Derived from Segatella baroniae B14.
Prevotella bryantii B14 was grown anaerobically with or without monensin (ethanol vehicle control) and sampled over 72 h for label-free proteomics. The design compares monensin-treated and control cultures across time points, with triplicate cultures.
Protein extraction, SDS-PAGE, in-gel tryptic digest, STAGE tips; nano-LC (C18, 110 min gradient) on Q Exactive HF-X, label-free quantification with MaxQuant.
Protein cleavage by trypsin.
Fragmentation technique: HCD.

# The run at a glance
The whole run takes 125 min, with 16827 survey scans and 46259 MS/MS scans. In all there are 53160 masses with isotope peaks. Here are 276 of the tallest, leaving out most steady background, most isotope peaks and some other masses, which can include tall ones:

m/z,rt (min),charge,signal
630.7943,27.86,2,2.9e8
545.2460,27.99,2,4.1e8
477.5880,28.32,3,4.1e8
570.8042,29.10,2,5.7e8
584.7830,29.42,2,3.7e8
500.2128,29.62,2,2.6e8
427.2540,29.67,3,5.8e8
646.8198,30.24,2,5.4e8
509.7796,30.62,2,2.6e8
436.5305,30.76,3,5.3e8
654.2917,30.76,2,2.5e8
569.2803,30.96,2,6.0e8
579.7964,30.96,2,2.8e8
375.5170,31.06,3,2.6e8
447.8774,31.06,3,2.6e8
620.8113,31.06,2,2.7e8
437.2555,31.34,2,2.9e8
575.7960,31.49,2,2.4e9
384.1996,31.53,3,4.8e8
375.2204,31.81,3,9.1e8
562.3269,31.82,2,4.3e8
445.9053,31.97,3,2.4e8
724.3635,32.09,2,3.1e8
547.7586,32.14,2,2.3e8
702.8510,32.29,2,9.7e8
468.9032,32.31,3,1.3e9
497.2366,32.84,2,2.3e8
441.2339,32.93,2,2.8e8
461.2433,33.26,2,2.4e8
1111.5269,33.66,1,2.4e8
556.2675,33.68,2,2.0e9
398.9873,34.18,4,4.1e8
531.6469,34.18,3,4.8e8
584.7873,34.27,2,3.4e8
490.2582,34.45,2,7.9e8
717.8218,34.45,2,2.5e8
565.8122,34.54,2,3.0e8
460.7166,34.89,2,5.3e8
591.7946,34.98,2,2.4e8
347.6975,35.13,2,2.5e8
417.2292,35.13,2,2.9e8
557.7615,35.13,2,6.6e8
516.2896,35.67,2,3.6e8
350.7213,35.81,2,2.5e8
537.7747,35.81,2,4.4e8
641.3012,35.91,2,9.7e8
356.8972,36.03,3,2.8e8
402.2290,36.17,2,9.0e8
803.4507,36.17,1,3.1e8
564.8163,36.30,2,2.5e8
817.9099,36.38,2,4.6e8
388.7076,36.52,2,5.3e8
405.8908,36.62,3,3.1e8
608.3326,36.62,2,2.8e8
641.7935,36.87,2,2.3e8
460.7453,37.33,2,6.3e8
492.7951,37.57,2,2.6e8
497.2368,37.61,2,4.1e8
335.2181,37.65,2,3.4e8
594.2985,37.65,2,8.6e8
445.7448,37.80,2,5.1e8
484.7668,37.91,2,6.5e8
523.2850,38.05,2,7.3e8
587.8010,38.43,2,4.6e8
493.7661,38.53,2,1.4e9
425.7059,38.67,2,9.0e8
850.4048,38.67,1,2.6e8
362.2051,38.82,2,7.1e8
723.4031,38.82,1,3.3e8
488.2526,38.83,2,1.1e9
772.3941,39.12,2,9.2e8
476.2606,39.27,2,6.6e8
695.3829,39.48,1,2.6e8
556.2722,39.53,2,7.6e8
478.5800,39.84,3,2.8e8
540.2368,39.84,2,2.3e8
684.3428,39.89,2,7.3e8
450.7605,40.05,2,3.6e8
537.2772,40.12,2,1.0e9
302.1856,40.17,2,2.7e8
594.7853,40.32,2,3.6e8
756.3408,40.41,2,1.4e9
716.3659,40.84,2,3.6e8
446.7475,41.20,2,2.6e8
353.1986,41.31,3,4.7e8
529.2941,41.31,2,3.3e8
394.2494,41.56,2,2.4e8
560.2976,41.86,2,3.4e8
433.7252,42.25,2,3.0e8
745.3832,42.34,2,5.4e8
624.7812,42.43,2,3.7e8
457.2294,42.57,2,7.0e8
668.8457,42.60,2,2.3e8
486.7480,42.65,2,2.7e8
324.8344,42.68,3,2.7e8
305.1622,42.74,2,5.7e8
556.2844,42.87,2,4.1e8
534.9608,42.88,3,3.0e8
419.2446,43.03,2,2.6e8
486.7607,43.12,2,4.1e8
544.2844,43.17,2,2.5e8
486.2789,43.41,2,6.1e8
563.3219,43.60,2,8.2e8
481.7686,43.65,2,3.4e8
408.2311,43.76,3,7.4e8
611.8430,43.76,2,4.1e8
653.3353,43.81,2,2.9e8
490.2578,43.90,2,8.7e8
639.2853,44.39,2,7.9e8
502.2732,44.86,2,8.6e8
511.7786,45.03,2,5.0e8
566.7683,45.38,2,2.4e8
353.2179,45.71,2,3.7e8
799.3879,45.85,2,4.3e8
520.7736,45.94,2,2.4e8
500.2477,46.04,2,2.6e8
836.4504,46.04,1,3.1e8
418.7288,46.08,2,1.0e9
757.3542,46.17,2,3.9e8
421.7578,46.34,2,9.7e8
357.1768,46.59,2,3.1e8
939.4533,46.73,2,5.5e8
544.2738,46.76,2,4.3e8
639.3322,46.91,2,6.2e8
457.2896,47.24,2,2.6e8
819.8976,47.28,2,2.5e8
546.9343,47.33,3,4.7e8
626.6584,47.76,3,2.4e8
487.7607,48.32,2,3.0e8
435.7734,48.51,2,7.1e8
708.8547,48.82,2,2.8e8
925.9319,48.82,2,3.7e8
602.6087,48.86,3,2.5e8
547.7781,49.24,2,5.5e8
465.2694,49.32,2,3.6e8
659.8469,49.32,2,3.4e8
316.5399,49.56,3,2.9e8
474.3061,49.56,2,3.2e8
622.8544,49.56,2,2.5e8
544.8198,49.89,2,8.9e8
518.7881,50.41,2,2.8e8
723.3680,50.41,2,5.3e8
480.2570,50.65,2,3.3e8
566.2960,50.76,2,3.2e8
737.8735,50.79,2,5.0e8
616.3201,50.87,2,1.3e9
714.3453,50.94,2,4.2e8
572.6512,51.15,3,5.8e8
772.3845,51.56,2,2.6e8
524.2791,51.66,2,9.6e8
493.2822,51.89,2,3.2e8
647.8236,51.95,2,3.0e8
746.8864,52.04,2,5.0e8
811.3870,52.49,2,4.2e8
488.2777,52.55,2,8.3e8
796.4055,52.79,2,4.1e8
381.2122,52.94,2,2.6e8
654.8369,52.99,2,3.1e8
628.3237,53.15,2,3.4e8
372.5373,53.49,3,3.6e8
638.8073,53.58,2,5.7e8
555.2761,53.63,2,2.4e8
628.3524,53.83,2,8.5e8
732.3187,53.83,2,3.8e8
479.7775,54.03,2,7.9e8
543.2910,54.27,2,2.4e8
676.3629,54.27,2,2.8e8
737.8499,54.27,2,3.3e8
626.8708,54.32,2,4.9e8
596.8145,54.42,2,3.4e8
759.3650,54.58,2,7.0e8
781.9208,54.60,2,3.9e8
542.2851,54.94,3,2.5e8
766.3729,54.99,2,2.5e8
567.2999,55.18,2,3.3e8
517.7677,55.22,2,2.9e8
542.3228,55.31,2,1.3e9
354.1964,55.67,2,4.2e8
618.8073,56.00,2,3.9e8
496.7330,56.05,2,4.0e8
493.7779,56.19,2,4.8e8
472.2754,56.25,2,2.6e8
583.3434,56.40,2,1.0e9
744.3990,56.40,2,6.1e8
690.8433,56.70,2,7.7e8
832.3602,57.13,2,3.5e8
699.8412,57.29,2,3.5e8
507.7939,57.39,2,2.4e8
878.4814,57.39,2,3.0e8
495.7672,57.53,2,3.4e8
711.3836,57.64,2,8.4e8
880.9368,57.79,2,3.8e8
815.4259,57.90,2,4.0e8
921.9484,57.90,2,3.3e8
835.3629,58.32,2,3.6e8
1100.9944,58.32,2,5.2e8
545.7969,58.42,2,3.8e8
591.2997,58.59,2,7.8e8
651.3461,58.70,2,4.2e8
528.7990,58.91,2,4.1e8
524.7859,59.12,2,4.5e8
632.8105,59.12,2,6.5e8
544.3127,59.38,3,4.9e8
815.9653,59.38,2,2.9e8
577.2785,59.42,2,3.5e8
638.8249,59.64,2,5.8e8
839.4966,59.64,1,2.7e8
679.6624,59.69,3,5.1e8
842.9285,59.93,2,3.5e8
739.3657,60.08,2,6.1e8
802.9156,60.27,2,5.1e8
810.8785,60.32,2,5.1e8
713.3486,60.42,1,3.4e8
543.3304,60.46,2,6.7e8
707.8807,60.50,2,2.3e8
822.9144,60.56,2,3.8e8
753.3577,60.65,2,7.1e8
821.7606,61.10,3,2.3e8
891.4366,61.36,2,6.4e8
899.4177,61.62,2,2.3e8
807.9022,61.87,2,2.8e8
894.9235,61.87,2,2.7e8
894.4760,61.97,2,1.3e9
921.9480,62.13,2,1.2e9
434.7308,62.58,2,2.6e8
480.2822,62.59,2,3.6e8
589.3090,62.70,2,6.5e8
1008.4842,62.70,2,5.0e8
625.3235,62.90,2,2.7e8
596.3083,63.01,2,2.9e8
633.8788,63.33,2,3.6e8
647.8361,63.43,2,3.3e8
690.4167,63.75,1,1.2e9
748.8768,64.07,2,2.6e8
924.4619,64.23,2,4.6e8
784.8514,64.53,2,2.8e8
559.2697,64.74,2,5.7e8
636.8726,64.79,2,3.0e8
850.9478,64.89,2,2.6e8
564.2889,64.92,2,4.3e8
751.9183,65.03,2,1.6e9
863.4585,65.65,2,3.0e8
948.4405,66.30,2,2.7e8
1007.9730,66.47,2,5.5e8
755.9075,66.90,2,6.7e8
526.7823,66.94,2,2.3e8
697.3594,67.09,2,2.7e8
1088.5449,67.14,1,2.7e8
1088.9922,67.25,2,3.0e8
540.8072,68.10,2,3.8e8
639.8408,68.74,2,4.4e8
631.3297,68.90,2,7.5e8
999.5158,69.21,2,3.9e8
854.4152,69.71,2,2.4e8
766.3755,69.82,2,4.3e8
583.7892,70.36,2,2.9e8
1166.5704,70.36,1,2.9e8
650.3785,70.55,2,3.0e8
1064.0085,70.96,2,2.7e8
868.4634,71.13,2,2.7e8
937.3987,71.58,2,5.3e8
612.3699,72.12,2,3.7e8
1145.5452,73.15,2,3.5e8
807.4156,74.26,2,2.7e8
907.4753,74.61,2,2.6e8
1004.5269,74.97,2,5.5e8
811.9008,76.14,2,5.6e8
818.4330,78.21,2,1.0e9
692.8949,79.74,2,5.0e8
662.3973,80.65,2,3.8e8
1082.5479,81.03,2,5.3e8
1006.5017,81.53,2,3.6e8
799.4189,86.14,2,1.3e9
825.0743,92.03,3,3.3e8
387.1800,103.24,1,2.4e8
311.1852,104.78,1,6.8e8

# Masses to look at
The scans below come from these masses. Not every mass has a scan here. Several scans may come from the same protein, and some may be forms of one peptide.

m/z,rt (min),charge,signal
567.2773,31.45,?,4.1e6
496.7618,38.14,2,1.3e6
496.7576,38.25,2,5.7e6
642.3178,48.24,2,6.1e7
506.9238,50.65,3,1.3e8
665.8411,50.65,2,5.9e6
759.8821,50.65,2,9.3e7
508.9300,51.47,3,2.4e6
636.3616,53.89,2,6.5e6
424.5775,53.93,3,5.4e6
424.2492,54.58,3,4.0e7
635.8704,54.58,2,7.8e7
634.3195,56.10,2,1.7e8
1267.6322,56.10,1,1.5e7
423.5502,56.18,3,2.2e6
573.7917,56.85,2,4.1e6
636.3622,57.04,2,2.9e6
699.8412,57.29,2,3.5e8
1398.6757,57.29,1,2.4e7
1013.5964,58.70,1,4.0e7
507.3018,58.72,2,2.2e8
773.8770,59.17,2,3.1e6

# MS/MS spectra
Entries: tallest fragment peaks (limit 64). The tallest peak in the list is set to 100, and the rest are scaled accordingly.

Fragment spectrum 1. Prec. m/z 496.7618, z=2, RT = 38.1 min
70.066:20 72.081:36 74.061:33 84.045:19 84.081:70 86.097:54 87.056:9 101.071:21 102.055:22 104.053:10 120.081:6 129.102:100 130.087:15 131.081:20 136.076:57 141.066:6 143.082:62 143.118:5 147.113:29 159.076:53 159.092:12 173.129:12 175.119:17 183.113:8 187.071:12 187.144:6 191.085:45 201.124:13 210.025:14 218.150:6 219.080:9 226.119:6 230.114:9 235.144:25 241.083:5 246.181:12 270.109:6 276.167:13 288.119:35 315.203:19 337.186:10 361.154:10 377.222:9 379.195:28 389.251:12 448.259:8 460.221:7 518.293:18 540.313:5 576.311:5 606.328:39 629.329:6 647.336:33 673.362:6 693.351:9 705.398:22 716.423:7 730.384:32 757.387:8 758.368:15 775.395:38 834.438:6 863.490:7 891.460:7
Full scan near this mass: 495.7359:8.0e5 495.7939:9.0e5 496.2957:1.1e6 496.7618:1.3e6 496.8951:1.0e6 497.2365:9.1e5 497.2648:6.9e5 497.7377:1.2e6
Peaks accounted for: 147.113 is y1 +K; 246.181 is y2 +V; 377.222 is y3 +M; 448.259 is y4 +A; 606.328 is y6 +SA; 705.398 is y7 +V; 834.438 is y8 +E; 891.460 is y9 +G; 159.076 is b2 +TG; 288.119 is b3 +E; 129.102 is y1-H2O; 130.087 is y1-NH3; 141.066 is b2-H2O; 270.109 is b3-H2O; 74.061 is a1; 131.081 is a2; 230.114 is int SAA; 361.154 is int SAAM; 72.081 is V immonium; 84.045 is E-H2O immonium; 84.081 is K-NH3 immonium; 102.055 is E immonium; 104.053 is M immonium
Assignment: TGEVSAAMVK
Probability correct: 90%

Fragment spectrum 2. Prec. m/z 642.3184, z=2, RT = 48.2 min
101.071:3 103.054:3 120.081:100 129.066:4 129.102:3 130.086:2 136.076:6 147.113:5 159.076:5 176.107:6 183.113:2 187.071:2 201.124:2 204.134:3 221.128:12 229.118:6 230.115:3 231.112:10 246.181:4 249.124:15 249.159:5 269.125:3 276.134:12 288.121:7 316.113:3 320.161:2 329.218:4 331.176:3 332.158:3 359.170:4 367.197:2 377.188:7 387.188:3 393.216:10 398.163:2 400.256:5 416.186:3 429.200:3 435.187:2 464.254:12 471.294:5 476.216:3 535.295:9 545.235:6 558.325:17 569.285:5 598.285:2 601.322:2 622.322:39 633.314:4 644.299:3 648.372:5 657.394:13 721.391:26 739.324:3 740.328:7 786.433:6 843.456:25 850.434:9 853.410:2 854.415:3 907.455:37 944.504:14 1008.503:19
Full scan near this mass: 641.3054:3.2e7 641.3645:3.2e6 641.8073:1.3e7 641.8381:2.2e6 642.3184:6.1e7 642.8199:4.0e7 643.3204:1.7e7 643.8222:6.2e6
Peaks accounted for: 147.113 is y1 +K; 246.181 is y2 +V; 393.216 is y3 +M[+15.9949]; 464.254 is y4 +A; 535.295 is y5 +A; 622.322 is y6 +S; 721.391 is y7 +V; 850.434 is y8 +E; 907.455 is y9 +G; 1008.503 is y10 +T; 129.066 is b2 +GA; 276.134 is b3 +F; 129.102 is y1-H2O; 130.086 is y1-NH3; 329.218 is y3-CH4SO; 400.256 is y4-CH4SO; 471.294 is y5-CH4SO; 558.325 is y6-CH4SO; 657.394 is y7-CH4SO; 786.433 is y8-CH4SO; 843.456 is y9-CH4SO; 944.504 is y10-CH4SO; 569.285 is y11-H2O 2+; 359.170 is b4-H2O; 545.235 is b6-H2O; 644.299 is b7-H2O; 101.071 is a2; 633.314 is p-H2O 2+; 159.076 is int TG; 187.071 is int GE; 201.124 is int EV-CO; 221.128 is int FT-CO; 229.118 is int EV; 230.115 is int SAA; 231.112 is int FT-H2O; 249.124 is int FT; 288.121 is int TGE; 320.161 is int AFT; 387.188 is int TGEV; 435.187 is int FTGE; 120.081 is F immonium
Assignment: GAFTGEVSAAM[+15.9949]VK
Probability correct: 99%

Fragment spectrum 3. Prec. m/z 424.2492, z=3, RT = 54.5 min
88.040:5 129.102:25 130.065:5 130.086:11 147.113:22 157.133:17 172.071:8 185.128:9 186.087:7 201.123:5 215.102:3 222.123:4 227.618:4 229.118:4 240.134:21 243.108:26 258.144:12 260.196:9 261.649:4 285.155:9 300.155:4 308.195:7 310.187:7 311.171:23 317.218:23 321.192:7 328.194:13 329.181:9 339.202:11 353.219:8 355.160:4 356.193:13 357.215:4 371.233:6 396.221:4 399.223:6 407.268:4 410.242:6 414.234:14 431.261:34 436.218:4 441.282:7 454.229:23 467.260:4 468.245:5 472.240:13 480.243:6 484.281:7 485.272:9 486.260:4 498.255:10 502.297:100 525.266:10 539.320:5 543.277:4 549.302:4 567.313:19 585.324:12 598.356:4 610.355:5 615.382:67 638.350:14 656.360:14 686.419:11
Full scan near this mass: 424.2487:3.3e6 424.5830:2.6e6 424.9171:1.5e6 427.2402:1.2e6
Peaks accounted for: 147.113 is y1 +K; 260.196 is y2 +L; 317.218 is y3 +G; 431.261 is y4 +N; 502.297 is y5 +A; 615.382 is y6 +L; 308.195 is y6 2+; 686.419 is y7 +A; 258.144 is b2 +EK; 357.215 is b3 +V; 472.240 is b4 +D; 585.324 is b5 +L; 656.360 is b6 +A; 129.102 is y1-H2O; 130.086 is y1-NH3; 414.234 is y4-NH3; 485.272 is y5-NH3; 598.356 is y6-NH3; 240.134 is b2-H2O; 339.202 is b3-H2O; 454.229 is b4-H2O; 227.618 is b4-H2O 2+; 567.313 is b5-H2O; 638.350 is b6-H2O; 157.133 is int LA-CO; 172.071 is int NG; 185.128 is int LA; 186.087 is int AN; 201.123 is int DL-CO; 215.102 is int VD; 229.118 is int DL; 243.108 is int ANG; 285.155 is int NGL; 300.155 is int DLA; 356.193 is int LANG; 399.223 is int VDLA; 88.040 is D immonium
Assignment: EKVDLALANGLK
Probability correct: 99%

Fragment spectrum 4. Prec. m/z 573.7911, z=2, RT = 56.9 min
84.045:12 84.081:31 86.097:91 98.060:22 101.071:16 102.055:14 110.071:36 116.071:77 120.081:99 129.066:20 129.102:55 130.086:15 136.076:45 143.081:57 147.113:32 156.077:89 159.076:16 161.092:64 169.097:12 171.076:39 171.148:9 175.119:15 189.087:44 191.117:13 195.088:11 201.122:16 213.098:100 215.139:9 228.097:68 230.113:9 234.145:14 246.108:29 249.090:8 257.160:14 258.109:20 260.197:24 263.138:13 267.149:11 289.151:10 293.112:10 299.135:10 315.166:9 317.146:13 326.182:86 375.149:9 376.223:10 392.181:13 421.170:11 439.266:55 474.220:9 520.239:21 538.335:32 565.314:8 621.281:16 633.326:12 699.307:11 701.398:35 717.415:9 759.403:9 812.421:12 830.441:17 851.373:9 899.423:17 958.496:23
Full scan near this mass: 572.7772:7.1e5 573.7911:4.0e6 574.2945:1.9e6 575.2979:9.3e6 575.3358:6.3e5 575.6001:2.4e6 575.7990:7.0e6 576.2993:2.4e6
Peaks accounted for: 156.077 is y1 +H; 213.098 is y2 +G; 326.182 is y3 +L; 439.266 is y4 +I; 538.335 is y5 +V; 701.398 is y6 +Y; 830.441 is y7 +E; 958.496 is y9 +GA; 189.087 is b2 +ST; 246.108 is b3 +G; 317.146 is b4 +A; 195.088 is y2-H2O; 171.076 is b2-H2O; 228.097 is b3-H2O; 299.135 is b4-H2O; 161.092 is a2; 289.151 is a4; 101.071 is int GA-CO; 129.066 is int GA; 159.076 is int TG; 230.113 is int TGA; 258.109 is int GAE; 263.138 is int YV; 293.112 is int EY; 376.223 is int YVI; 392.181 is int EYV; 421.170 is int GAEY; 84.045 is E-H2O immonium; 86.097 is L/I immonium; 102.055 is E immonium; 110.071 is H immonium; 136.076 is Y immonium
Assignment: STGAEYVILGH
Probability correct: 99%

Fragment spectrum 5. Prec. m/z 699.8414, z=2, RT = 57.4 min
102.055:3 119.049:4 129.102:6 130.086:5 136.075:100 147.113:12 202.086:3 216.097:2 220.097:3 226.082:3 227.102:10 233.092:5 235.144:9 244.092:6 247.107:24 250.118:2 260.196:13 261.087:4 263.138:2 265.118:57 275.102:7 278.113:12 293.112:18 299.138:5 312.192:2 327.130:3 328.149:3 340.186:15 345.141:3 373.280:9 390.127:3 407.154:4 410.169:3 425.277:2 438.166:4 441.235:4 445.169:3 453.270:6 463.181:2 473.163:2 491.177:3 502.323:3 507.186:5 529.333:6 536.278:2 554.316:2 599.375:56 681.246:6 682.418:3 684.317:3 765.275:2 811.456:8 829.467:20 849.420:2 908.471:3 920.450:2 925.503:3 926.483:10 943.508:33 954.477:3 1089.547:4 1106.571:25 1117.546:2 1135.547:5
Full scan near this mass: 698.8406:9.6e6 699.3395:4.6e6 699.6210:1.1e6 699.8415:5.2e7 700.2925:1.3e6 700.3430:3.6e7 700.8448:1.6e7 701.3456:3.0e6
Peaks accounted for: 147.113 is y1 +K; 260.196 is y2 +L; 373.280 is y3 +I; 502.323 is y4 +E; 599.375 is y5 +P; 829.467 is y7 +ET; 943.508 is y8 +N; 1106.571 is y9 +Y; 293.112 is b2 +EY; 129.102 is y1-H2O; 130.086 is y1-NH3; 682.418 is y6-H2O; 811.456 is y7-H2O; 925.503 is y8-H2O; 926.483 is y8-NH3; 1089.547 is y9-NH3; 275.102 is b2-H2O; 438.166 is b3-H2O; 681.246 is b5-H2O; 102.055 is a1; 265.118 is a2; 216.097 is int NE-CO; 226.082 is int NE-H2O; 227.102 is int PE; 244.092 is int NE; 250.118 is int YN-CO; 278.113 is int YN; 327.130 is int NET-H2O; 328.149 is int ETP; 340.186 is int PEI; 345.141 is int NET; 407.154 is int YNE; 441.235 is int TPEI; 453.270 is int PEIL; 136.075 is Y immonium
Assignment: EYYNETPEILK
Probability correct: 99%

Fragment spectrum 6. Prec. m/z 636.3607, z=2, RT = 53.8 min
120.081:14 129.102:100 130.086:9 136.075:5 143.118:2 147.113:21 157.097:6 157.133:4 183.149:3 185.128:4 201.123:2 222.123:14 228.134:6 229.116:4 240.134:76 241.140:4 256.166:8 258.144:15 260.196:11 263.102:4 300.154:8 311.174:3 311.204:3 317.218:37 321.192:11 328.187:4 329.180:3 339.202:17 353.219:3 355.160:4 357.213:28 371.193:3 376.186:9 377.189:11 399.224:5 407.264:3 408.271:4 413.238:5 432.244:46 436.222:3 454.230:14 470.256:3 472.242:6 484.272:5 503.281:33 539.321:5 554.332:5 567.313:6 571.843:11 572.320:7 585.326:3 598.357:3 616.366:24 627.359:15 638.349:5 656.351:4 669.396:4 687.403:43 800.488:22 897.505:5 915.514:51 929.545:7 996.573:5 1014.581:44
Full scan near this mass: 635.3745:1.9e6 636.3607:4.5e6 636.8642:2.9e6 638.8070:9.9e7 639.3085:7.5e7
Compared with scan 3, this peptide measures about 0.98 Da heavier. The peaks in common include that scan's b2, b3, b4, b5, y1, y2 and y3. Moved by the same mass: scan 3's y4 to 432.244, y5 to 503.281, y6 to 616.366, y7 to 687.403.
Peaks accounted for: 147.113 is y1 +K; 260.196 is y2 +L; 317.218 is y3 +G; 432.244 is y4 +N[+0.9840]; 503.281 is y5 +A; 616.366 is y6 +L; 687.403 is y7 +A; 800.488 is y8 +L; 915.514 is y9 +D; 1014.581 is y10 +V; 571.843 is y11 2+ +K; 258.144 is b2 +EK; 357.213 is b3 +V; 472.242 is b4 +D; 585.326 is b5 +L; 129.102 is y1-H2O; 130.086 is y1-NH3; 897.505 is y9-H2O; 996.573 is y10-H2O; 240.134 is b2-H2O; 339.202 is b3-H2O; 454.230 is b4-H2O; 567.313 is b5-H2O; 638.349 is b6-H2O; 627.359 is p-H2O 2+; 157.133 is int LA-CO; 185.128 is int LA; 201.123 is int DL-CO; 229.116 is int DL; 256.166 is int ALA; 300.154 is int DLA; 328.187 is int VDL; 371.193 is int ALAN[+0.9840]; 399.224 is int VDLA; 413.238 is int DLAL
Assignment: EKVDLALAN[+0.9840]GLK
Probability correct: 99%

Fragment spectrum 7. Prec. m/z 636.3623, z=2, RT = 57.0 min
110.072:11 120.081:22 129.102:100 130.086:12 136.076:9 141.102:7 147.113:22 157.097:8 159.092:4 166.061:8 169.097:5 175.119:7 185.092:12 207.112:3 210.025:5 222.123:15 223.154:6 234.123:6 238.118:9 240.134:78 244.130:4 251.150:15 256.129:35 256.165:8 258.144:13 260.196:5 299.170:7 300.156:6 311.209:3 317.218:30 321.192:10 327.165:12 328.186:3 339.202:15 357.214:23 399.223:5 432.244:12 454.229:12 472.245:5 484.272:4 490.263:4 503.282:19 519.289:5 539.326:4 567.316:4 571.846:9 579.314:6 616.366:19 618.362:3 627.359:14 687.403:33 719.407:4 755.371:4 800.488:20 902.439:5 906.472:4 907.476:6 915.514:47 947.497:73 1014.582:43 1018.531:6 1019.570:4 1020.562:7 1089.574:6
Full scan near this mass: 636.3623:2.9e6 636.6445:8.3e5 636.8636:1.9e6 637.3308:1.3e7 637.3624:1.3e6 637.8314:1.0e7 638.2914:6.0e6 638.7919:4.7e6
The same precursor as scan 6, but 3 min later. Shared peaks include that scan's y4, y5, y6, y7, y8, y9, y10 and y11 2+.
Peaks accounted for: 147.113 is y1 +K; 260.196 is y2 +L; 317.218 is y3 +G; 432.244 is y4 +N[+0.9840]; 503.282 is y5 +A; 616.366 is y6 +L; 687.403 is y7 +A; 800.488 is y8 +L; 915.514 is y9 +D; 1014.582 is y10 +V; 571.846 is y11 2+ +K; 258.144 is b2 +EK; 357.214 is b3 +V; 472.245 is b4 +D; 129.102 is y1-H2O; 130.086 is y1-NH3; 240.134 is b2-H2O; 339.202 is b3-H2O; 454.229 is b4-H2O; 567.316 is b5-H2O; 627.359 is p-H2O 2+; 256.165 is int ALA; 300.156 is int DLA; 328.186 is int VDL; 399.223 is int VDLA
Assignment: EKVDLALAN[+0.9840]GLK
Probability correct: 99%

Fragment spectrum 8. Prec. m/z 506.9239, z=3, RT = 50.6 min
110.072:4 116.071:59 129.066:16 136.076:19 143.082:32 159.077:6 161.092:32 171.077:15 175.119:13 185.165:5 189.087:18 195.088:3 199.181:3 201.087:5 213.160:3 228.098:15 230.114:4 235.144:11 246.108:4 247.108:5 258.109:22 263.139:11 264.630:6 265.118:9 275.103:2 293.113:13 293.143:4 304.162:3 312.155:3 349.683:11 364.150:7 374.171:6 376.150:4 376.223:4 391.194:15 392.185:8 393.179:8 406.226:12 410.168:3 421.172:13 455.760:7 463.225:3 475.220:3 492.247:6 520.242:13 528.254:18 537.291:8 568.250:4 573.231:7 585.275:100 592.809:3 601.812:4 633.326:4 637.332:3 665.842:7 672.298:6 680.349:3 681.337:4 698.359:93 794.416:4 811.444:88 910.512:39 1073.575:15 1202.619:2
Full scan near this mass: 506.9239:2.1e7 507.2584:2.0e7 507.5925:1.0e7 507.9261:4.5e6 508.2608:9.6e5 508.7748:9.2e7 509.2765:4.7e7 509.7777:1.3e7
Relative to scan 4, this peptide measures about 372.18 Da heavier. The peaks in common include that scan's b2 and b3. Shifted by that mass: that scan's y1 to 528.254 (y4 here), y2 to 585.275 (y5 here), y3 to 698.359 (y6 here), y4 to 811.444 (y7 here), y5 to 910.512 (y8 here).
Peaks accounted for: 175.119 is y1 +R; 304.162 is y2 +E; 391.194 is y3 +S; 528.254 is y4 +H; 264.630 is y4 2+; 585.275 is y5 +G; 293.143 is y5 2+; 698.359 is y6 +L; 349.683 is y6 2+; 811.444 is y7 +I; 406.226 is y7 2+; 910.512 is y8 +V; 455.760 is y8 2+; 1073.575 is y9 +Y; 537.291 is y9 2+; 1202.619 is y10 +E; 601.812 is y10 2+; 637.332 is y11 2+ +A; 665.842 is y12 2+ +G; 189.087 is b2 +ST; 246.108 is b3 +G; 374.171 is y3-NH3; 568.250 is y5-NH3; 680.349 is y6-H2O; 681.337 is y6-NH3; 794.416 is y7-NH3; 592.809 is y10-H2O 2+; 171.077 is b2-H2O; 228.098 is b3-H2O; 161.092 is a2; 129.066 is int GA; 159.077 is int TG; 185.165 is int VI-CO; 195.088 is int GH; 201.087 is int AE; 213.160 is int VI; 230.114 is int TGA; 235.144 is int YV-CO; 258.109 is int GAE; 263.139 is int YV; 265.118 is int EY-CO; 275.103 is int EY-H2O; 293.113 is int EY; 364.150 is int AEY; 376.223 is int YVI; 392.185 is int EYV; 421.172 is int GAEY; 110.072 is H immonium; 136.076 is Y immonium
Assignment: STGAEYVILGHSER
Probability correct: 99%

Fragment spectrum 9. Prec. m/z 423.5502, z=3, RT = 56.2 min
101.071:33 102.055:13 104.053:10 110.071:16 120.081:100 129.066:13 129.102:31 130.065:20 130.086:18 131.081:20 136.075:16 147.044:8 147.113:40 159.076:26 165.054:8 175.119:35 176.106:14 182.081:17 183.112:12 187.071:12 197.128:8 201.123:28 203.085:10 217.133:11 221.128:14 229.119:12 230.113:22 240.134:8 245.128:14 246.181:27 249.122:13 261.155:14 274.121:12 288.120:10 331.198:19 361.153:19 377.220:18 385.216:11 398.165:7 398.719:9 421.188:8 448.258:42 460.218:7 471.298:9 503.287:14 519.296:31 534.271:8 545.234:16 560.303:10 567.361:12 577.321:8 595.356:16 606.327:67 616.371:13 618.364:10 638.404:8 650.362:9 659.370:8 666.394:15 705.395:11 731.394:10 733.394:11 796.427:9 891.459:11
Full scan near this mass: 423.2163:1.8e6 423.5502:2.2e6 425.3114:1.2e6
Peaks accounted for: 147.113 is y1 +K; 246.181 is y2 +V; 377.220 is y3 +M; 448.258 is y4 +A; 519.296 is y5 +A; 606.327 is y6 +S; 705.395 is y7 +V; 891.459 is y9 +GE; 129.066 is b2 +GA; 129.102 is y1-H2O; 130.086 is y1-NH3; 545.234 is b6-H2O; 101.071 is a2; 230.113 is int SAA; 274.121 is int AAM; 288.120 is int TGE; 361.153 is int SAAM; 102.055 is E immonium; 104.053 is M immonium; 120.081 is F immonium
Assignment: GAFTGEVSAAMVK via the M+1 peak
Probability correct: 99%

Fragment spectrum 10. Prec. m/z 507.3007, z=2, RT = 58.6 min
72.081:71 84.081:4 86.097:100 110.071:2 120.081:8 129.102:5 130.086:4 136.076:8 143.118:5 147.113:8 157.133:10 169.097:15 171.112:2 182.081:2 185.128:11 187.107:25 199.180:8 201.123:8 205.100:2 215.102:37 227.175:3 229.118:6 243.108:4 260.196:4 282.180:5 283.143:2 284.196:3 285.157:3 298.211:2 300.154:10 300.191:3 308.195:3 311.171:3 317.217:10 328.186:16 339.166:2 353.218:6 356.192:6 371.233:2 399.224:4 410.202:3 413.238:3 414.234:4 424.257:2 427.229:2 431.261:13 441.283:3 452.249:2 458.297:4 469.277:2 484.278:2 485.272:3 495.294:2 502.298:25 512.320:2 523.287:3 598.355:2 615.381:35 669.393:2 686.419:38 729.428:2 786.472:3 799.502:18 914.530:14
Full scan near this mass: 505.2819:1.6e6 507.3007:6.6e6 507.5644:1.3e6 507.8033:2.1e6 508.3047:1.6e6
Against scan 3, the neutral mass is about 257.14 Da lighter. Recurring here: that scan's y1, y2, y3, y4, y5, y6, y6 2+ and y7. Moved by the same mass: that scan's b4 to 215.102 (b2 here), b5 to 328.186 (b3 here), b6 to 399.224 (b4 here).
Peaks accounted for: 147.113 is y1 +K; 260.196 is y2 +L; 317.217 is y3 +G; 431.261 is y4 +N; 502.298 is y5 +A; 615.381 is y6 +L; 308.195 is y6 2+; 686.419 is y7 +A; 799.502 is y8 +L; 914.530 is y9 +D; 215.102 is b2 +VD; 328.186 is b3 +L; 399.224 is b4 +A; 129.102 is y1-H2O; 130.086 is y1-NH3; 414.234 is y4-NH3; 485.272 is y5-NH3; 598.355 is y6-NH3; 669.393 is y7-NH3; 187.107 is a2; 300.191 is a3; 143.118 is int GL-CO; 157.133 is int LA-CO; 171.112 is int GL; 185.128 is int LA; 201.123 is int DL-CO; 229.118 is int DL; 243.108 is int ANG; 285.157 is int NGL; 298.211 is int LAL; 300.154 is int DLA; 356.192 is int LANG; 413.238 is int DLAL; 72.081 is V immonium; 84.081 is K-NH3 immonium; 86.097 is L/I immonium
Assignment: VDLALANGLK
Probability correct: 99%

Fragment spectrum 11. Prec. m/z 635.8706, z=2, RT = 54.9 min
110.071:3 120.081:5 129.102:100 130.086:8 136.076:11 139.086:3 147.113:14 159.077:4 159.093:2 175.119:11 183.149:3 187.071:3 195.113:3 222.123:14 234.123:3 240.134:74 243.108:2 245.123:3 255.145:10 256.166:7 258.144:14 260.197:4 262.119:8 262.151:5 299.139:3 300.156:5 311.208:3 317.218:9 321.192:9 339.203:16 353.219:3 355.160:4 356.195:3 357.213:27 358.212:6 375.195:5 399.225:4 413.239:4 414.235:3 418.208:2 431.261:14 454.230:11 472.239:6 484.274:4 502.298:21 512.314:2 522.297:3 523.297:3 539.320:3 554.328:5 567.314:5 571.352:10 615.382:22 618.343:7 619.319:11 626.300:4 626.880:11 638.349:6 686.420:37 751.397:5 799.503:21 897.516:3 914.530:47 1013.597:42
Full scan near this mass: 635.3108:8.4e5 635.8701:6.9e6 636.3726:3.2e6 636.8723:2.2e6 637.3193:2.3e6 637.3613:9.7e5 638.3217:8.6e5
The same neutral mass as scan 3, in a different charge state and at about the same time. Recurring here: that scan's b4, y1, y2, y3, y4, y5, y6 and y7.
Peaks accounted for: 147.113 is y1 +K; 260.197 is y2 +L; 317.218 is y3 +G; 431.261 is y4 +N; 502.298 is y5 +A; 615.382 is y6 +L; 686.420 is y7 +A; 799.503 is y8 +L; 914.530 is y9 +D; 1013.597 is y10 +V; 571.352 is y11 2+ +K; 258.144 is b2 +EK; 357.213 is b3 +V; 472.239 is b4 +D; 129.102 is y1-H2O; 130.086 is y1-NH3; 414.235 is y4-NH3; 240.134 is b2-H2O; 339.203 is b3-H2O; 454.230 is b4-H2O; 567.314 is b5-H2O; 638.349 is b6-H2O; 243.108 is int ANG; 256.166 is int ALA; 300.156 is int DLA; 356.195 is int LANG; 399.225 is int VDLA; 413.239 is int DLAL
Assignment: EKVDLALANGLK
Probability correct: 99%

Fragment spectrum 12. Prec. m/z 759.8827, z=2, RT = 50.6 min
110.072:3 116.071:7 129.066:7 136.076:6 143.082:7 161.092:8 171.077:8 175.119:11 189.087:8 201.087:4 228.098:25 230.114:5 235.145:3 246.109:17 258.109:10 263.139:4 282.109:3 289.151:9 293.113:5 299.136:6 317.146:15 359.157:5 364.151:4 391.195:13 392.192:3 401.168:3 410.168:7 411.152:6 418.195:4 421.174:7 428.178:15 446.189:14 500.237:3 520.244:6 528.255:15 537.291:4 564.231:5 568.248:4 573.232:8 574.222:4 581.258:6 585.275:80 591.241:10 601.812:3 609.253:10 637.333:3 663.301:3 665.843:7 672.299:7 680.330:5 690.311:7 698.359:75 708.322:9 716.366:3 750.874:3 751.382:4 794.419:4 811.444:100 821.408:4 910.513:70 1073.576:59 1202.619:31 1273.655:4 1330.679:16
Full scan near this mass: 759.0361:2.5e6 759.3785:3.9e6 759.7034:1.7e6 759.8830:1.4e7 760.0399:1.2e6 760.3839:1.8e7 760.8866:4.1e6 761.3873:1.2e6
Same neutral mass as scan 8, in a different charge state and at about the same time. The peaks in common include that scan's y7, y8, y9, y9 2+, y10, y10 2+, y11 2+ and y12 2+.
Peaks accounted for: 175.119 is y1 +R; 391.195 is y3 +SE; 528.255 is y4 +H; 585.275 is y5 +G; 698.359 is y6 +L; 811.444 is y7 +I; 910.513 is y8 +V; 1073.576 is y9 +Y; 537.291 is y9 2+; 1202.619 is y10 +E; 601.812 is y10 2+; 1273.655 is y11 +A; 637.333 is y11 2+; 1330.679 is y12 +G; 665.843 is y12 2+; 716.366 is y13 2+ +T; 189.087 is b2 +ST; 246.109 is b3 +G; 317.146 is b4 +A; 446.189 is b5 +E; 609.253 is b6 +Y; 708.322 is b7 +V; 821.408 is b8 +I; 568.248 is y5-NH3; 794.419 is y7-NH3; 171.077 is b2-H2O; 228.098 is b3-H2O; 299.136 is b4-H2O; 428.178 is b5-H2O; 591.241 is b6-H2O; 690.311 is b7-H2O; 161.092 is a2; 289.151 is a4; 418.195 is a5; 581.258 is a6; 680.330 is a7; 750.874 is p-H2O 2+; 129.066 is int GA; 201.087 is int AE; 230.114 is int TGA; 235.145 is int YV-CO; 258.109 is int GAE; 263.139 is int YV; 293.113 is int EY; 359.157 is int TGAE; 364.151 is int AEY; 421.174 is int GAEY; 110.072 is H immonium; 136.076 is Y immonium; 751.382 is p-H2O 2+ iso1
Assignment: STGAEYVILGHSER
Probability correct: 99%

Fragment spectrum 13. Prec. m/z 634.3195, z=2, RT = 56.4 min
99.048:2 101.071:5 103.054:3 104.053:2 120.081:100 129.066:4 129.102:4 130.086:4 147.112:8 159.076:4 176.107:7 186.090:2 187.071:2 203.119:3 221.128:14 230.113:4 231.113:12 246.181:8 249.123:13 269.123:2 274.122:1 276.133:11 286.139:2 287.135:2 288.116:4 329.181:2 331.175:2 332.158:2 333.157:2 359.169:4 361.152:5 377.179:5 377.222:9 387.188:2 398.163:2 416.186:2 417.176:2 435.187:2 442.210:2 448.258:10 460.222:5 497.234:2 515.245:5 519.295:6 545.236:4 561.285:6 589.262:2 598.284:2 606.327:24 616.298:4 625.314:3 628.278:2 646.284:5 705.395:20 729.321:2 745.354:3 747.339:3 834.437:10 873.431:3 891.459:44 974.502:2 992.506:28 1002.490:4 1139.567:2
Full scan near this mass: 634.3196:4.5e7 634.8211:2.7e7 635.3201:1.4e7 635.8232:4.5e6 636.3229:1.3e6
Compared with scan 2, this peptide measures about 16.00 Da lighter. Shared peaks include that scan's b2, b3, y1 and y2. Shifted by that mass: that scan's y3 to 377.222, y4 to 448.258, y5 to 519.295, y6 to 606.327, y7 to 705.395.
Peaks accounted for: 147.112 is y1 +K; 246.181 is y2 +V; 377.222 is y3 +M; 448.258 is y4 +A; 519.295 is y5 +A; 606.327 is y6 +S; 705.395 is y7 +V; 834.437 is y8 +E; 891.459 is y9 +G; 992.506 is y10 +T; 1139.567 is y11 +F; 129.066 is b2 +GA; 276.133 is b3 +F; 377.179 is b4 +T; 129.102 is y1-H2O; 130.086 is y1-NH3; 974.502 is y10-H2O; 561.285 is y11-H2O 2+; 359.169 is b4-H2O; 545.236 is b6-H2O; 101.071 is a2; 625.314 is p-H2O 2+; 159.076 is int TG; 187.071 is int GE; 221.128 is int FT-CO; 230.113 is int SAA; 231.113 is int FT-H2O; 249.123 is int FT; 274.122 is int AAM; 286.139 is int GEV; 288.116 is int TGE; 329.181 is int VSAA; 361.152 is int SAAM; 387.188 is int TGEV; 435.187 is int FTGE; 104.053 is M immonium; 120.081 is F immonium
Assignment: GAFTGEVSAAMVK
Probability correct: 99%

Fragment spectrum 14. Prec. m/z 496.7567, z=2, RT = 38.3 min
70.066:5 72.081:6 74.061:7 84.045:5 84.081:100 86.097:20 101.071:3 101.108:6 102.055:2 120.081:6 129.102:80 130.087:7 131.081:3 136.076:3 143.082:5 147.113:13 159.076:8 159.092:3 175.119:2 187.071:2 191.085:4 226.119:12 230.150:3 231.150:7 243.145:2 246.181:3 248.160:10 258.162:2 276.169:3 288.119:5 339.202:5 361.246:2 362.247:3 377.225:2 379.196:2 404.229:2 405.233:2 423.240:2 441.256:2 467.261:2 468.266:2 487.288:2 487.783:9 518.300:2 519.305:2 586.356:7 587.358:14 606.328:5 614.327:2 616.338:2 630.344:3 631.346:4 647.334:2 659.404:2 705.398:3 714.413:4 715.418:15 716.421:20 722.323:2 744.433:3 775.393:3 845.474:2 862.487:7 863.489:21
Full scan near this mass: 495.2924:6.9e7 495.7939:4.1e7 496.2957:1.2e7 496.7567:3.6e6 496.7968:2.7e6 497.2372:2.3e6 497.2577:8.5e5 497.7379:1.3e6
Same precursor as scan 1 and at about the same time. Shared peaks include scan 1's b2, b3, y1, y2, y3, y6 and y7.
Peaks accounted for: 147.113 is y1 +K; 246.181 is y2 +V; 377.225 is y3 +M; 606.328 is y6 +SAA; 705.398 is y7 +V; 159.076 is b2 +TG; 288.119 is b3 +E; 129.102 is y1-H2O; 130.087 is y1-NH3; 74.061 is a1; 131.081 is a2; 72.081 is V immonium; 84.045 is E-H2O immonium; 84.081 is K-NH3 immonium; 101.108 is K immonium; 102.055 is E immonium
Assignment: TGEVSAAMVK
Probability correct: 90%

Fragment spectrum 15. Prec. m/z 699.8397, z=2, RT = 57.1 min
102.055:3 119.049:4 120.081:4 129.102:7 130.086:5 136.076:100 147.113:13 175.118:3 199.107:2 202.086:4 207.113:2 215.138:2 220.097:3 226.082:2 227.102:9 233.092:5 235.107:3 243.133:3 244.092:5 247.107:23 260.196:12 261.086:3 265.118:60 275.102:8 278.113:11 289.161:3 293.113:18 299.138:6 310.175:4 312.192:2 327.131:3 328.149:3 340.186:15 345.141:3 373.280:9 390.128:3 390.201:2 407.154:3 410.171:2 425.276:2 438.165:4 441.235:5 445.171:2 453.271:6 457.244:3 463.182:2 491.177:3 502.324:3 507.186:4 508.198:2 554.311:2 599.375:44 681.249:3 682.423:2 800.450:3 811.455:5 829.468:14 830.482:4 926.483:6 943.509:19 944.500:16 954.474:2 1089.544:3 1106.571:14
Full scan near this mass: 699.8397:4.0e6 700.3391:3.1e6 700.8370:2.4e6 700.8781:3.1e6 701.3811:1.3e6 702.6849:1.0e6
The same precursor as scan 5 and at about the same time. Shared peaks include that scan's y1, y2, y3, y4, y5, y7, y8 and y9.
Peaks accounted for: 147.113 is y1 +K; 260.196 is y2 +L; 373.280 is y3 +I; 502.324 is y4 +E; 599.375 is y5 +P; 829.468 is y7 +ET; 943.509 is y8 +N; 1106.571 is y9 +Y; 293.113 is b2 +EY; 129.102 is y1-H2O; 130.086 is y1-NH3; 811.455 is y7-H2O; 926.483 is y8-NH3; 1089.544 is y9-NH3; 275.102 is b2-H2O; 438.165 is b3-H2O; 681.249 is b5-H2O; 102.055 is a1; 265.118 is a2; 199.107 is int TP; 215.138 is int EI-CO; 226.082 is int NE-H2O; 227.102 is int PE; 243.133 is int EI; 244.092 is int NE; 278.113 is int YN; 299.138 is int YY-CO; 327.131 is int YY; 328.149 is int ETP; 340.186 is int PEI; 345.141 is int NET; 407.154 is int YNE; 441.235 is int TPEI; 453.271 is int PEIL; 136.076 is Y immonium
Assignment: EYYNETPEILK
Probability correct: 99%

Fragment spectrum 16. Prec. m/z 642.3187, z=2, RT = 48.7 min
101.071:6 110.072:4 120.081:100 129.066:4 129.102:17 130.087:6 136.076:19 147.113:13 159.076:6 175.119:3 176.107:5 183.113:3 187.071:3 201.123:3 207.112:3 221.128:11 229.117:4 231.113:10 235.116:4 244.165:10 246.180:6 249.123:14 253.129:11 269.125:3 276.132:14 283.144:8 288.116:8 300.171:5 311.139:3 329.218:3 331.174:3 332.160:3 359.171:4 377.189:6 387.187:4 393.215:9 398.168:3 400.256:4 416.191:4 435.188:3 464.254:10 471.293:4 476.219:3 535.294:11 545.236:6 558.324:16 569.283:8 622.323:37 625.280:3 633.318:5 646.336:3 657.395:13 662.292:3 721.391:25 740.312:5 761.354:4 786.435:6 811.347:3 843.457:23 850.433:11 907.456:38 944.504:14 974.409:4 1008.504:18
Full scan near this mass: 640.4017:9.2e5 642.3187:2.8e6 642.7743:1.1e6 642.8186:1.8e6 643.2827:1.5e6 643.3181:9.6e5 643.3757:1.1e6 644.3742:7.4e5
The same precursor as scan 2 and at about the same time. Recurring here: scan 2's y3, y4, y5, y6, y7, y8, y9 and y10.
Peaks accounted for: 147.113 is y1 +K; 246.180 is y2 +V; 393.215 is y3 +M[+15.9949]; 464.254 is y4 +A; 535.294 is y5 +A; 622.323 is y6 +S; 721.391 is y7 +V; 850.433 is y8 +E; 907.456 is y9 +G; 1008.504 is y10 +T; 129.066 is b2 +GA; 276.132 is b3 +F; 129.102 is y1-H2O; 130.087 is y1-NH3; 329.218 is y3-CH4SO; 400.256 is y4-CH4SO; 471.293 is y5-CH4SO; 558.324 is y6-CH4SO; 657.395 is y7-CH4SO; 786.435 is y8-CH4SO; 843.457 is y9-CH4SO; 944.504 is y10-CH4SO; 569.283 is y11-H2O 2+; 359.171 is b4-H2O; 416.191 is b5-H2O; 545.236 is b6-H2O; 101.071 is a2; 633.318 is p-H2O 2+; 159.076 is int TG; 187.071 is int GE; 201.123 is int EV-CO; 221.128 is int FT-CO; 229.117 is int EV; 231.113 is int FT-H2O; 249.123 is int FT; 387.187 is int TGEV; 435.188 is int FTGE; 120.081 is F immonium
Assignment: GAFTGEVSAAM[+15.9949]VK
Probability correct: 99%

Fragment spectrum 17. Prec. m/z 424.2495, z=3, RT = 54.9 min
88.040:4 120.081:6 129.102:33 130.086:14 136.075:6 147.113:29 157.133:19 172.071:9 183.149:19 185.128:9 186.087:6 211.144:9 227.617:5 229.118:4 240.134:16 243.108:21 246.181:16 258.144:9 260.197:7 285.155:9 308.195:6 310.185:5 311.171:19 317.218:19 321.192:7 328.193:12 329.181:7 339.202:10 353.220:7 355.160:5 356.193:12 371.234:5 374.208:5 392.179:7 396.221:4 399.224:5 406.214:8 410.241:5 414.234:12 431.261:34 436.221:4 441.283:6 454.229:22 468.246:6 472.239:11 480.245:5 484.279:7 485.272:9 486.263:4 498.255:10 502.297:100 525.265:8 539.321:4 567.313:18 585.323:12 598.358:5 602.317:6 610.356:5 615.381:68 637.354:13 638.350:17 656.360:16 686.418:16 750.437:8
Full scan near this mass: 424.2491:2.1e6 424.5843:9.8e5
The same neutral mass as scan 11, in a different charge state and at about the same time. Shared peaks include scan 11's b4, y1, y2, y3, y4, y5, y6 and y7.
Peaks accounted for: 147.113 is y1 +K; 260.197 is y2 +L; 317.218 is y3 +G; 431.261 is y4 +N; 502.297 is y5 +A; 615.381 is y6 +L; 308.195 is y6 2+; 686.418 is y7 +A; 258.144 is b2 +EK; 472.239 is b4 +VD; 585.323 is b5 +L; 656.360 is b6 +A; 129.102 is y1-H2O; 130.086 is y1-NH3; 414.234 is y4-NH3; 485.272 is y5-NH3; 598.358 is y6-NH3; 240.134 is b2-H2O; 339.202 is b3-H2O; 454.229 is b4-H2O; 227.617 is b4-H2O 2+; 567.313 is b5-H2O; 638.350 is b6-H2O; 157.133 is int LA-CO; 172.071 is int NG; 185.128 is int LA; 186.087 is int AN; 229.118 is int DL; 243.108 is int ANG; 285.155 is int NGL; 356.193 is int LANG; 399.224 is int VDLA; 88.040 is D immonium
Assignment: EKVDLALANGLK
Probability correct: 99%

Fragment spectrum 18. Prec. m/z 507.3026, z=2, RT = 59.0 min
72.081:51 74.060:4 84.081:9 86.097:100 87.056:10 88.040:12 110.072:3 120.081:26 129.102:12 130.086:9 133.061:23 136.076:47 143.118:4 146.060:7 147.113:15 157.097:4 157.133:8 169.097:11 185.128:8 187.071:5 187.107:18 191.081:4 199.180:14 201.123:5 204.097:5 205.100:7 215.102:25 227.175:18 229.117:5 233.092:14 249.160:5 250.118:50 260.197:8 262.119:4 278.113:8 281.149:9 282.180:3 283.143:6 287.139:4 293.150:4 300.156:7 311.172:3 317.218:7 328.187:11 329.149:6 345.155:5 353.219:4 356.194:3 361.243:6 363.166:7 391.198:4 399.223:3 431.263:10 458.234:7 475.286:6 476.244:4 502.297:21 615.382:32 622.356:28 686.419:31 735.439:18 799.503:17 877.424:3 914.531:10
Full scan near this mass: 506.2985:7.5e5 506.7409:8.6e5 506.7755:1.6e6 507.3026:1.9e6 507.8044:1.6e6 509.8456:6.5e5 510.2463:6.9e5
Same precursor as scan 10 and at about the same time. Recurring here: scan 10's y2, y3, y4, y5, y6, y7, y8 and y9.
Peaks accounted for: 147.113 is y1 +K; 260.197 is y2 +L; 317.218 is y3 +G; 431.263 is y4 +N; 502.297 is y5 +A; 615.382 is y6 +L; 686.419 is y7 +A; 799.503 is y8 +L; 914.531 is y9 +D; 215.102 is b2 +VD; 328.187 is b3 +L; 399.223 is b4 +A; 129.102 is y1-H2O; 130.086 is y1-NH3; 187.107 is a2; 157.133 is int LA-CO; 185.128 is int LA; 201.123 is int DL-CO; 229.117 is int DL; 300.156 is int DLA; 356.194 is int LANG; 72.081 is V immonium; 84.081 is K-NH3 immonium; 86.097 is L/I immonium; 87.056 is N immonium; 88.040 is D immonium
Assignment: VDLALANGLK
Probability correct: 99%

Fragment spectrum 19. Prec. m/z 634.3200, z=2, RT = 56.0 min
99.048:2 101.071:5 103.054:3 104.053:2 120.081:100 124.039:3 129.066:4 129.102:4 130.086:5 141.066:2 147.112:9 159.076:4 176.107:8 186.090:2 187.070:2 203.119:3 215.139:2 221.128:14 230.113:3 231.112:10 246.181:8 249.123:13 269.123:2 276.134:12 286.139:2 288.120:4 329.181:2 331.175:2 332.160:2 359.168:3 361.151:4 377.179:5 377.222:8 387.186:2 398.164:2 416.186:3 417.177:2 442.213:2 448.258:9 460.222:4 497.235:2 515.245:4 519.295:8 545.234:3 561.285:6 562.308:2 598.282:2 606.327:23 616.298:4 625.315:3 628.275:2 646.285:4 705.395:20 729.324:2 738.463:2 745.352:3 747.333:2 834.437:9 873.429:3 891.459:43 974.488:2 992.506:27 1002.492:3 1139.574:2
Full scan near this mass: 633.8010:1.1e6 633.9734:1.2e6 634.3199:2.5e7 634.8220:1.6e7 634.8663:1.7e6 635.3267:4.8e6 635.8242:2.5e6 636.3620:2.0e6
Same precursor as scan 13 and at about the same time. Recurring here: that scan's y4, y5, y6, y7, y8, y9, y10 and y11.
Peaks accounted for: 147.112 is y1 +K; 246.181 is y2 +V; 377.222 is y3 +M; 448.258 is y4 +A; 519.295 is y5 +A; 606.327 is y6 +S; 705.395 is y7 +V; 834.437 is y8 +E; 891.459 is y9 +G; 992.506 is y10 +T; 1139.574 is y11 +F; 129.066 is b2 +GA; 276.134 is b3 +F; 377.179 is b4 +T; 129.102 is y1-H2O; 130.086 is y1-NH3; 974.488 is y10-H2O; 561.285 is y11-H2O 2+; 359.168 is b4-H2O; 545.234 is b6-H2O; 101.071 is a2; 625.315 is p-H2O 2+; 141.066 is int TG-H2O; 159.076 is int TG; 187.070 is int GE; 221.128 is int FT-CO; 230.113 is int SAA; 231.112 is int FT-H2O; 249.123 is int FT; 286.139 is int GEV; 288.120 is int TGE; 329.181 is int VSAA; 361.151 is int SAAM; 387.186 is int TGEV; 104.053 is M immonium; 120.081 is F immonium
Assignment: GAFTGEVSAAMVK
Probability correct: 99%

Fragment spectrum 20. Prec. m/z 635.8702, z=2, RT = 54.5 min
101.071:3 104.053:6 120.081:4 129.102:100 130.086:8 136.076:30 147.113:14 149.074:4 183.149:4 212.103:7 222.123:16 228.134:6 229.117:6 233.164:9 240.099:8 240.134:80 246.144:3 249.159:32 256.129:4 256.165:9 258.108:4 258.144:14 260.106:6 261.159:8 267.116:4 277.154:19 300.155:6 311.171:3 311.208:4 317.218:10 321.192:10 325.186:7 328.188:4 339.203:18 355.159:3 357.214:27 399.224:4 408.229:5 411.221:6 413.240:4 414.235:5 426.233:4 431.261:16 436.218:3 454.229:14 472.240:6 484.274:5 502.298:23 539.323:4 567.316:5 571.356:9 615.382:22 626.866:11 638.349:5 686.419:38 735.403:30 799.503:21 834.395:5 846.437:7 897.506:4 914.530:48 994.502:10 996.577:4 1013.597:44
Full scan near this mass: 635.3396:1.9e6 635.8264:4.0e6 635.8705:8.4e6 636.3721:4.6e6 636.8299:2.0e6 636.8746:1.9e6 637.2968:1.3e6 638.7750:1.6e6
Same neutral mass as scan 3, at another charge and at about the same time. Shared peaks include that scan's b3, b4, y1, y3, y4, y5, y6 and y7.
Peaks accounted for: 147.113 is y1 +K; 317.218 is y3 +GL; 431.261 is y4 +N; 502.298 is y5 +A; 615.382 is y6 +L; 686.419 is y7 +A; 799.503 is y8 +L; 914.530 is y9 +D; 1013.597 is y10 +V; 571.356 is y11 2+ +K; 258.144 is b2 +EK; 357.214 is b3 +V; 472.240 is b4 +D; 129.102 is y1-H2O; 130.086 is y1-NH3; 414.235 is y4-NH3; 897.506 is y9-NH3; 996.577 is y10-NH3; 240.134 is b2-H2O; 339.203 is b3-H2O; 454.229 is b4-H2O; 567.316 is b5-H2O; 638.349 is b6-H2O; 626.866 is p-H2O 2+; 229.117 is int DL; 256.165 is int ALA; 300.155 is int DLA; 328.188 is int VDL; 399.224 is int VDLA; 413.240 is int DLAL
Assignment: EKVDLALANGLK
Probability correct: 99%

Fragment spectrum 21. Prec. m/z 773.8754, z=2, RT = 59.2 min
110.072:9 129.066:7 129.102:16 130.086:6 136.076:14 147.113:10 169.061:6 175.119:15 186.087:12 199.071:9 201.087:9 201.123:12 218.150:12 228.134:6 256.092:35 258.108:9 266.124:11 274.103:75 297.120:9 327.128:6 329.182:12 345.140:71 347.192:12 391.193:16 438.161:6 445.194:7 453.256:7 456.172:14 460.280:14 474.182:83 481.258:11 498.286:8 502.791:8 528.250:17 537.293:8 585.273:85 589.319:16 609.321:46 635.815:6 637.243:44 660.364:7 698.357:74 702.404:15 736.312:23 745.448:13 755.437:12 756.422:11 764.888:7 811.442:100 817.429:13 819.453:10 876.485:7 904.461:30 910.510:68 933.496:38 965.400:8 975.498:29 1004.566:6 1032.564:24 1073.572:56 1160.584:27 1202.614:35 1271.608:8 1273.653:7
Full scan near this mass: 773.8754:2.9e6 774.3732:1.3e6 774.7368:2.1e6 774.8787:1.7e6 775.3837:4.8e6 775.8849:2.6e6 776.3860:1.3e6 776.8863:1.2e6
Against scan 12, this peptide measures about 27.99 Da heavier. Recurring here: scan 12's y5, y6, y7, y8, y9, y9 2+, y10 and y11. Moved by the same mass: that scan's b3 to 274.103, b4 to 345.140, b5 to 474.182, b6 to 637.243, b7 to 736.312.
Peaks accounted for: 175.119 is y1 +R; 391.193 is y3 +SE; 528.250 is y4 +H; 585.273 is y5 +G; 698.357 is y6 +L; 811.442 is y7 +I; 910.510 is y8 +V; 1073.572 is y9 +Y; 537.293 is y9 2+; 1202.614 is y10 +E; 1273.653 is y11 +A; 274.103 is b3 +[+27.9949]-STG; 345.140 is b4 +A; 474.182 is b5 +E; 637.243 is b6 +Y; 736.312 is b7 +V; 199.071 is b2-H2O; 256.092 is b3-H2O; 327.128 is b4-H2O; 456.172 is b5-H2O; 129.066 is int GA; 201.087 is int AE; 258.108 is int GAE; 110.072 is H immonium; 136.076 is Y immonium
Assignment: [+27.9949]-STGAEYVILGHSER
Probability correct: 85%

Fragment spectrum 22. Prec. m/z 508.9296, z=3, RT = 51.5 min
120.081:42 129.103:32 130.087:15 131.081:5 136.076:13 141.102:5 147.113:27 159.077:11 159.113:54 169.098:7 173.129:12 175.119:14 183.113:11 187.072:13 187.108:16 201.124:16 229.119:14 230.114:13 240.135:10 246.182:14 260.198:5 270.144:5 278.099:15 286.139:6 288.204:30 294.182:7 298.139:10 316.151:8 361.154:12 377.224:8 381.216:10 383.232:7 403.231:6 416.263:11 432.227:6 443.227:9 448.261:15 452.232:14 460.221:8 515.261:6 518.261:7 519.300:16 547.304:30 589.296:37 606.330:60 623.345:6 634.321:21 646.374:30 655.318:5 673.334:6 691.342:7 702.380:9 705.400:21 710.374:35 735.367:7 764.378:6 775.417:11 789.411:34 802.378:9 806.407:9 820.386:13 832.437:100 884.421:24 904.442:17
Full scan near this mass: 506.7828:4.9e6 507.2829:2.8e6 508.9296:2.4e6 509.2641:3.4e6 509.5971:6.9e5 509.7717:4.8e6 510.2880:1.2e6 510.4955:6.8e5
Against scan 19, this peptide measures about 257.14 Da heavier. Recurring here: scan 19's y1, y2, y3, y4, y5, y6 and y7. Shifted by that mass: that scan's b4 to 634.321 (b6 here).
Peaks accounted for: 147.113 is y1 +K; 246.182 is y2 +V; 377.224 is y3 +M; 448.261 is y4 +A; 519.300 is y5 +A; 606.330 is y6 +S; 705.400 is y7 +V; 634.321 is b6; 691.342 is b7 +G; 820.386 is b8 +E; 129.103 is y1-H2O; 130.087 is y1-NH3; 240.135 is b2-H2O; 298.139 is b3-NH3; 515.261 is b5-H2O; 673.334 is b7-H2O; 802.378 is b8-H2O; 230.114 is int SAA; 286.139 is int GEV; 316.151 is int EVS; 361.154 is int SAAM; 120.081 is F immonium
Assignment: EKGAFTGEVSAAMVK
Probability correct: 99%

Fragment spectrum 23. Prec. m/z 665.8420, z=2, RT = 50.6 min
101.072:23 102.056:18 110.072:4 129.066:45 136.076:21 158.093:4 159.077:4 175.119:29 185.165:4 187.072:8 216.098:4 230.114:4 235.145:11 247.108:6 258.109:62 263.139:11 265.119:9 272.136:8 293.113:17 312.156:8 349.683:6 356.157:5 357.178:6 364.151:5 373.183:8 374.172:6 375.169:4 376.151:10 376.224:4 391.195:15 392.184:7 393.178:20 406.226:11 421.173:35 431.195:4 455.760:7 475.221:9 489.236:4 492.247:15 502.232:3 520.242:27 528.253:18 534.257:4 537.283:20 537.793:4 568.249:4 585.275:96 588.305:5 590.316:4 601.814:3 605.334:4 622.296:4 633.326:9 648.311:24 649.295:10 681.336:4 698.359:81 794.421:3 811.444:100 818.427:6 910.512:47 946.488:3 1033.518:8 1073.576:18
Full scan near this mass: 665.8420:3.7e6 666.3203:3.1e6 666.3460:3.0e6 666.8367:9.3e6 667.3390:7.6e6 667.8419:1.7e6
Against scan 8, this peptide measures about 188.08 Da lighter. The two peak together, so the shorter may have broken off the longer in the ion source. The peaks in common include scan 8's y6, y6 2+, y7, y7 2+, y8, y8 2+, y9 and y10 2+.
Peaks accounted for: 175.119 is y1 +R; 391.195 is y3 +SE; 528.253 is y4 +H; 585.275 is y5 +G; 698.359 is y6 +L; 349.683 is y6 2+; 811.444 is y7 +I; 406.226 is y7 2+; 910.512 is y8 +V; 455.760 is y8 2+; 1073.576 is y9 +Y; 601.814 is y10 2+ +E; 129.066 is b2 +GA; 258.109 is b3 +E; 421.173 is b4 +Y; 520.242 is b5 +V; 633.326 is b6 +I; 158.093 is y1-NH3; 373.183 is y3-H2O; 374.172 is y3-NH3; 568.249 is y5-NH3; 681.336 is y6-NH3; 794.421 is y7-NH3; 502.232 is b5-H2O; 101.072 is a2; 230.114 is a3; 393.178 is a4; 492.247 is a5; 605.334 is a6; 235.145 is int YV-CO; 263.139 is int YV; 265.119 is int EY-CO; 293.113 is int EY; 364.151 is int AEY; 376.224 is int YVI; 392.184 is int EYV; 102.056 is E immonium; 110.072 is H immonium; 136.076 is Y immonium
Assignment: GAEYVILGHSER
Probability correct: 99%

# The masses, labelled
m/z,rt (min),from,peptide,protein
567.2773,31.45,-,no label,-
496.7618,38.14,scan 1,TGEVSAAMVK,Triosephosphate isomerase (D8DVS6)
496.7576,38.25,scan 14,TGEVSAAMVK,Triosephosphate isomerase (D8DVS6)
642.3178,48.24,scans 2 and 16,GAFTGEVSAAM[+15.9949]VK,Triosephosphate isomerase (D8DVS6)
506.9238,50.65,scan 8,STGAEYVILGHSER,Triosephosphate isomerase (D8DVS6)
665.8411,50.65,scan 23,GAEYVILGHSER,Triosephosphate isomerase (D8DVS6)
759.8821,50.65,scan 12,STGAEYVILGHSER,Triosephosphate isomerase (D8DVS6)
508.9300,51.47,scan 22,EKGAFTGEVSAAMVK,Triosephosphate isomerase (D8DVS6)
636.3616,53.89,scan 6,EKVDLALAN[+0.9840]GLK,Triosephosphate isomerase (D8DVS6)
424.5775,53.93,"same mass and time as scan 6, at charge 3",EKVDLALAN[+0.9840]GLK,Triosephosphate isomerase (D8DVS6)
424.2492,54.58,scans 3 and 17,EKVDLALANGLK,Triosephosphate isomerase (D8DVS6)
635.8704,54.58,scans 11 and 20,EKVDLALANGLK,Triosephosphate isomerase (D8DVS6)
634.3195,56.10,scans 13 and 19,GAFTGEVSAAMVK,Triosephosphate isomerase (D8DVS6)
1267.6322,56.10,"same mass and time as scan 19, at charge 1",GAFTGEVSAAMVK,Triosephosphate isomerase (D8DVS6)
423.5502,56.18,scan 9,GAFTGEVSAAMVK via the M+1 peak,Triosephosphate isomerase (D8DVS6)
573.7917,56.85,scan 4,STGAEYVILGH,Triosephosphate isomerase (D8DVS6)
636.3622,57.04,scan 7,EKVDLALAN[+0.9840]GLK,Triosephosphate isomerase (D8DVS6)
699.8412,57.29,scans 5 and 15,EYYNETPEILK,Triosephosphate isomerase (D8DVS6)
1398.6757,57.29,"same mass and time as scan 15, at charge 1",EYYNETPEILK,Triosephosphate isomerase (D8DVS6)
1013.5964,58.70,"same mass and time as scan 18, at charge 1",VDLALANGLK,Triosephosphate isomerase (D8DVS6)
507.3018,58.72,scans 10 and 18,VDLALANGLK,Triosephosphate isomerase (D8DVS6)
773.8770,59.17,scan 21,[+27.9949]-STGAEYVILGHSER,Triosephosphate isomerase (D8DVS6)

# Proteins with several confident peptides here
- Scans 1, 2, 3, 4, 5, 6, 7, 8, 9, 10, 11, 12, 13, 14, 15, 16, 17, 18, 19, 20, 21, 22 and 23: 9 peptides of Triosephosphate isomerase (tpiA_2, D8DVS6, Segatella baroniae). These scans cover residues 71-99 and 101-123 of its 252 residues.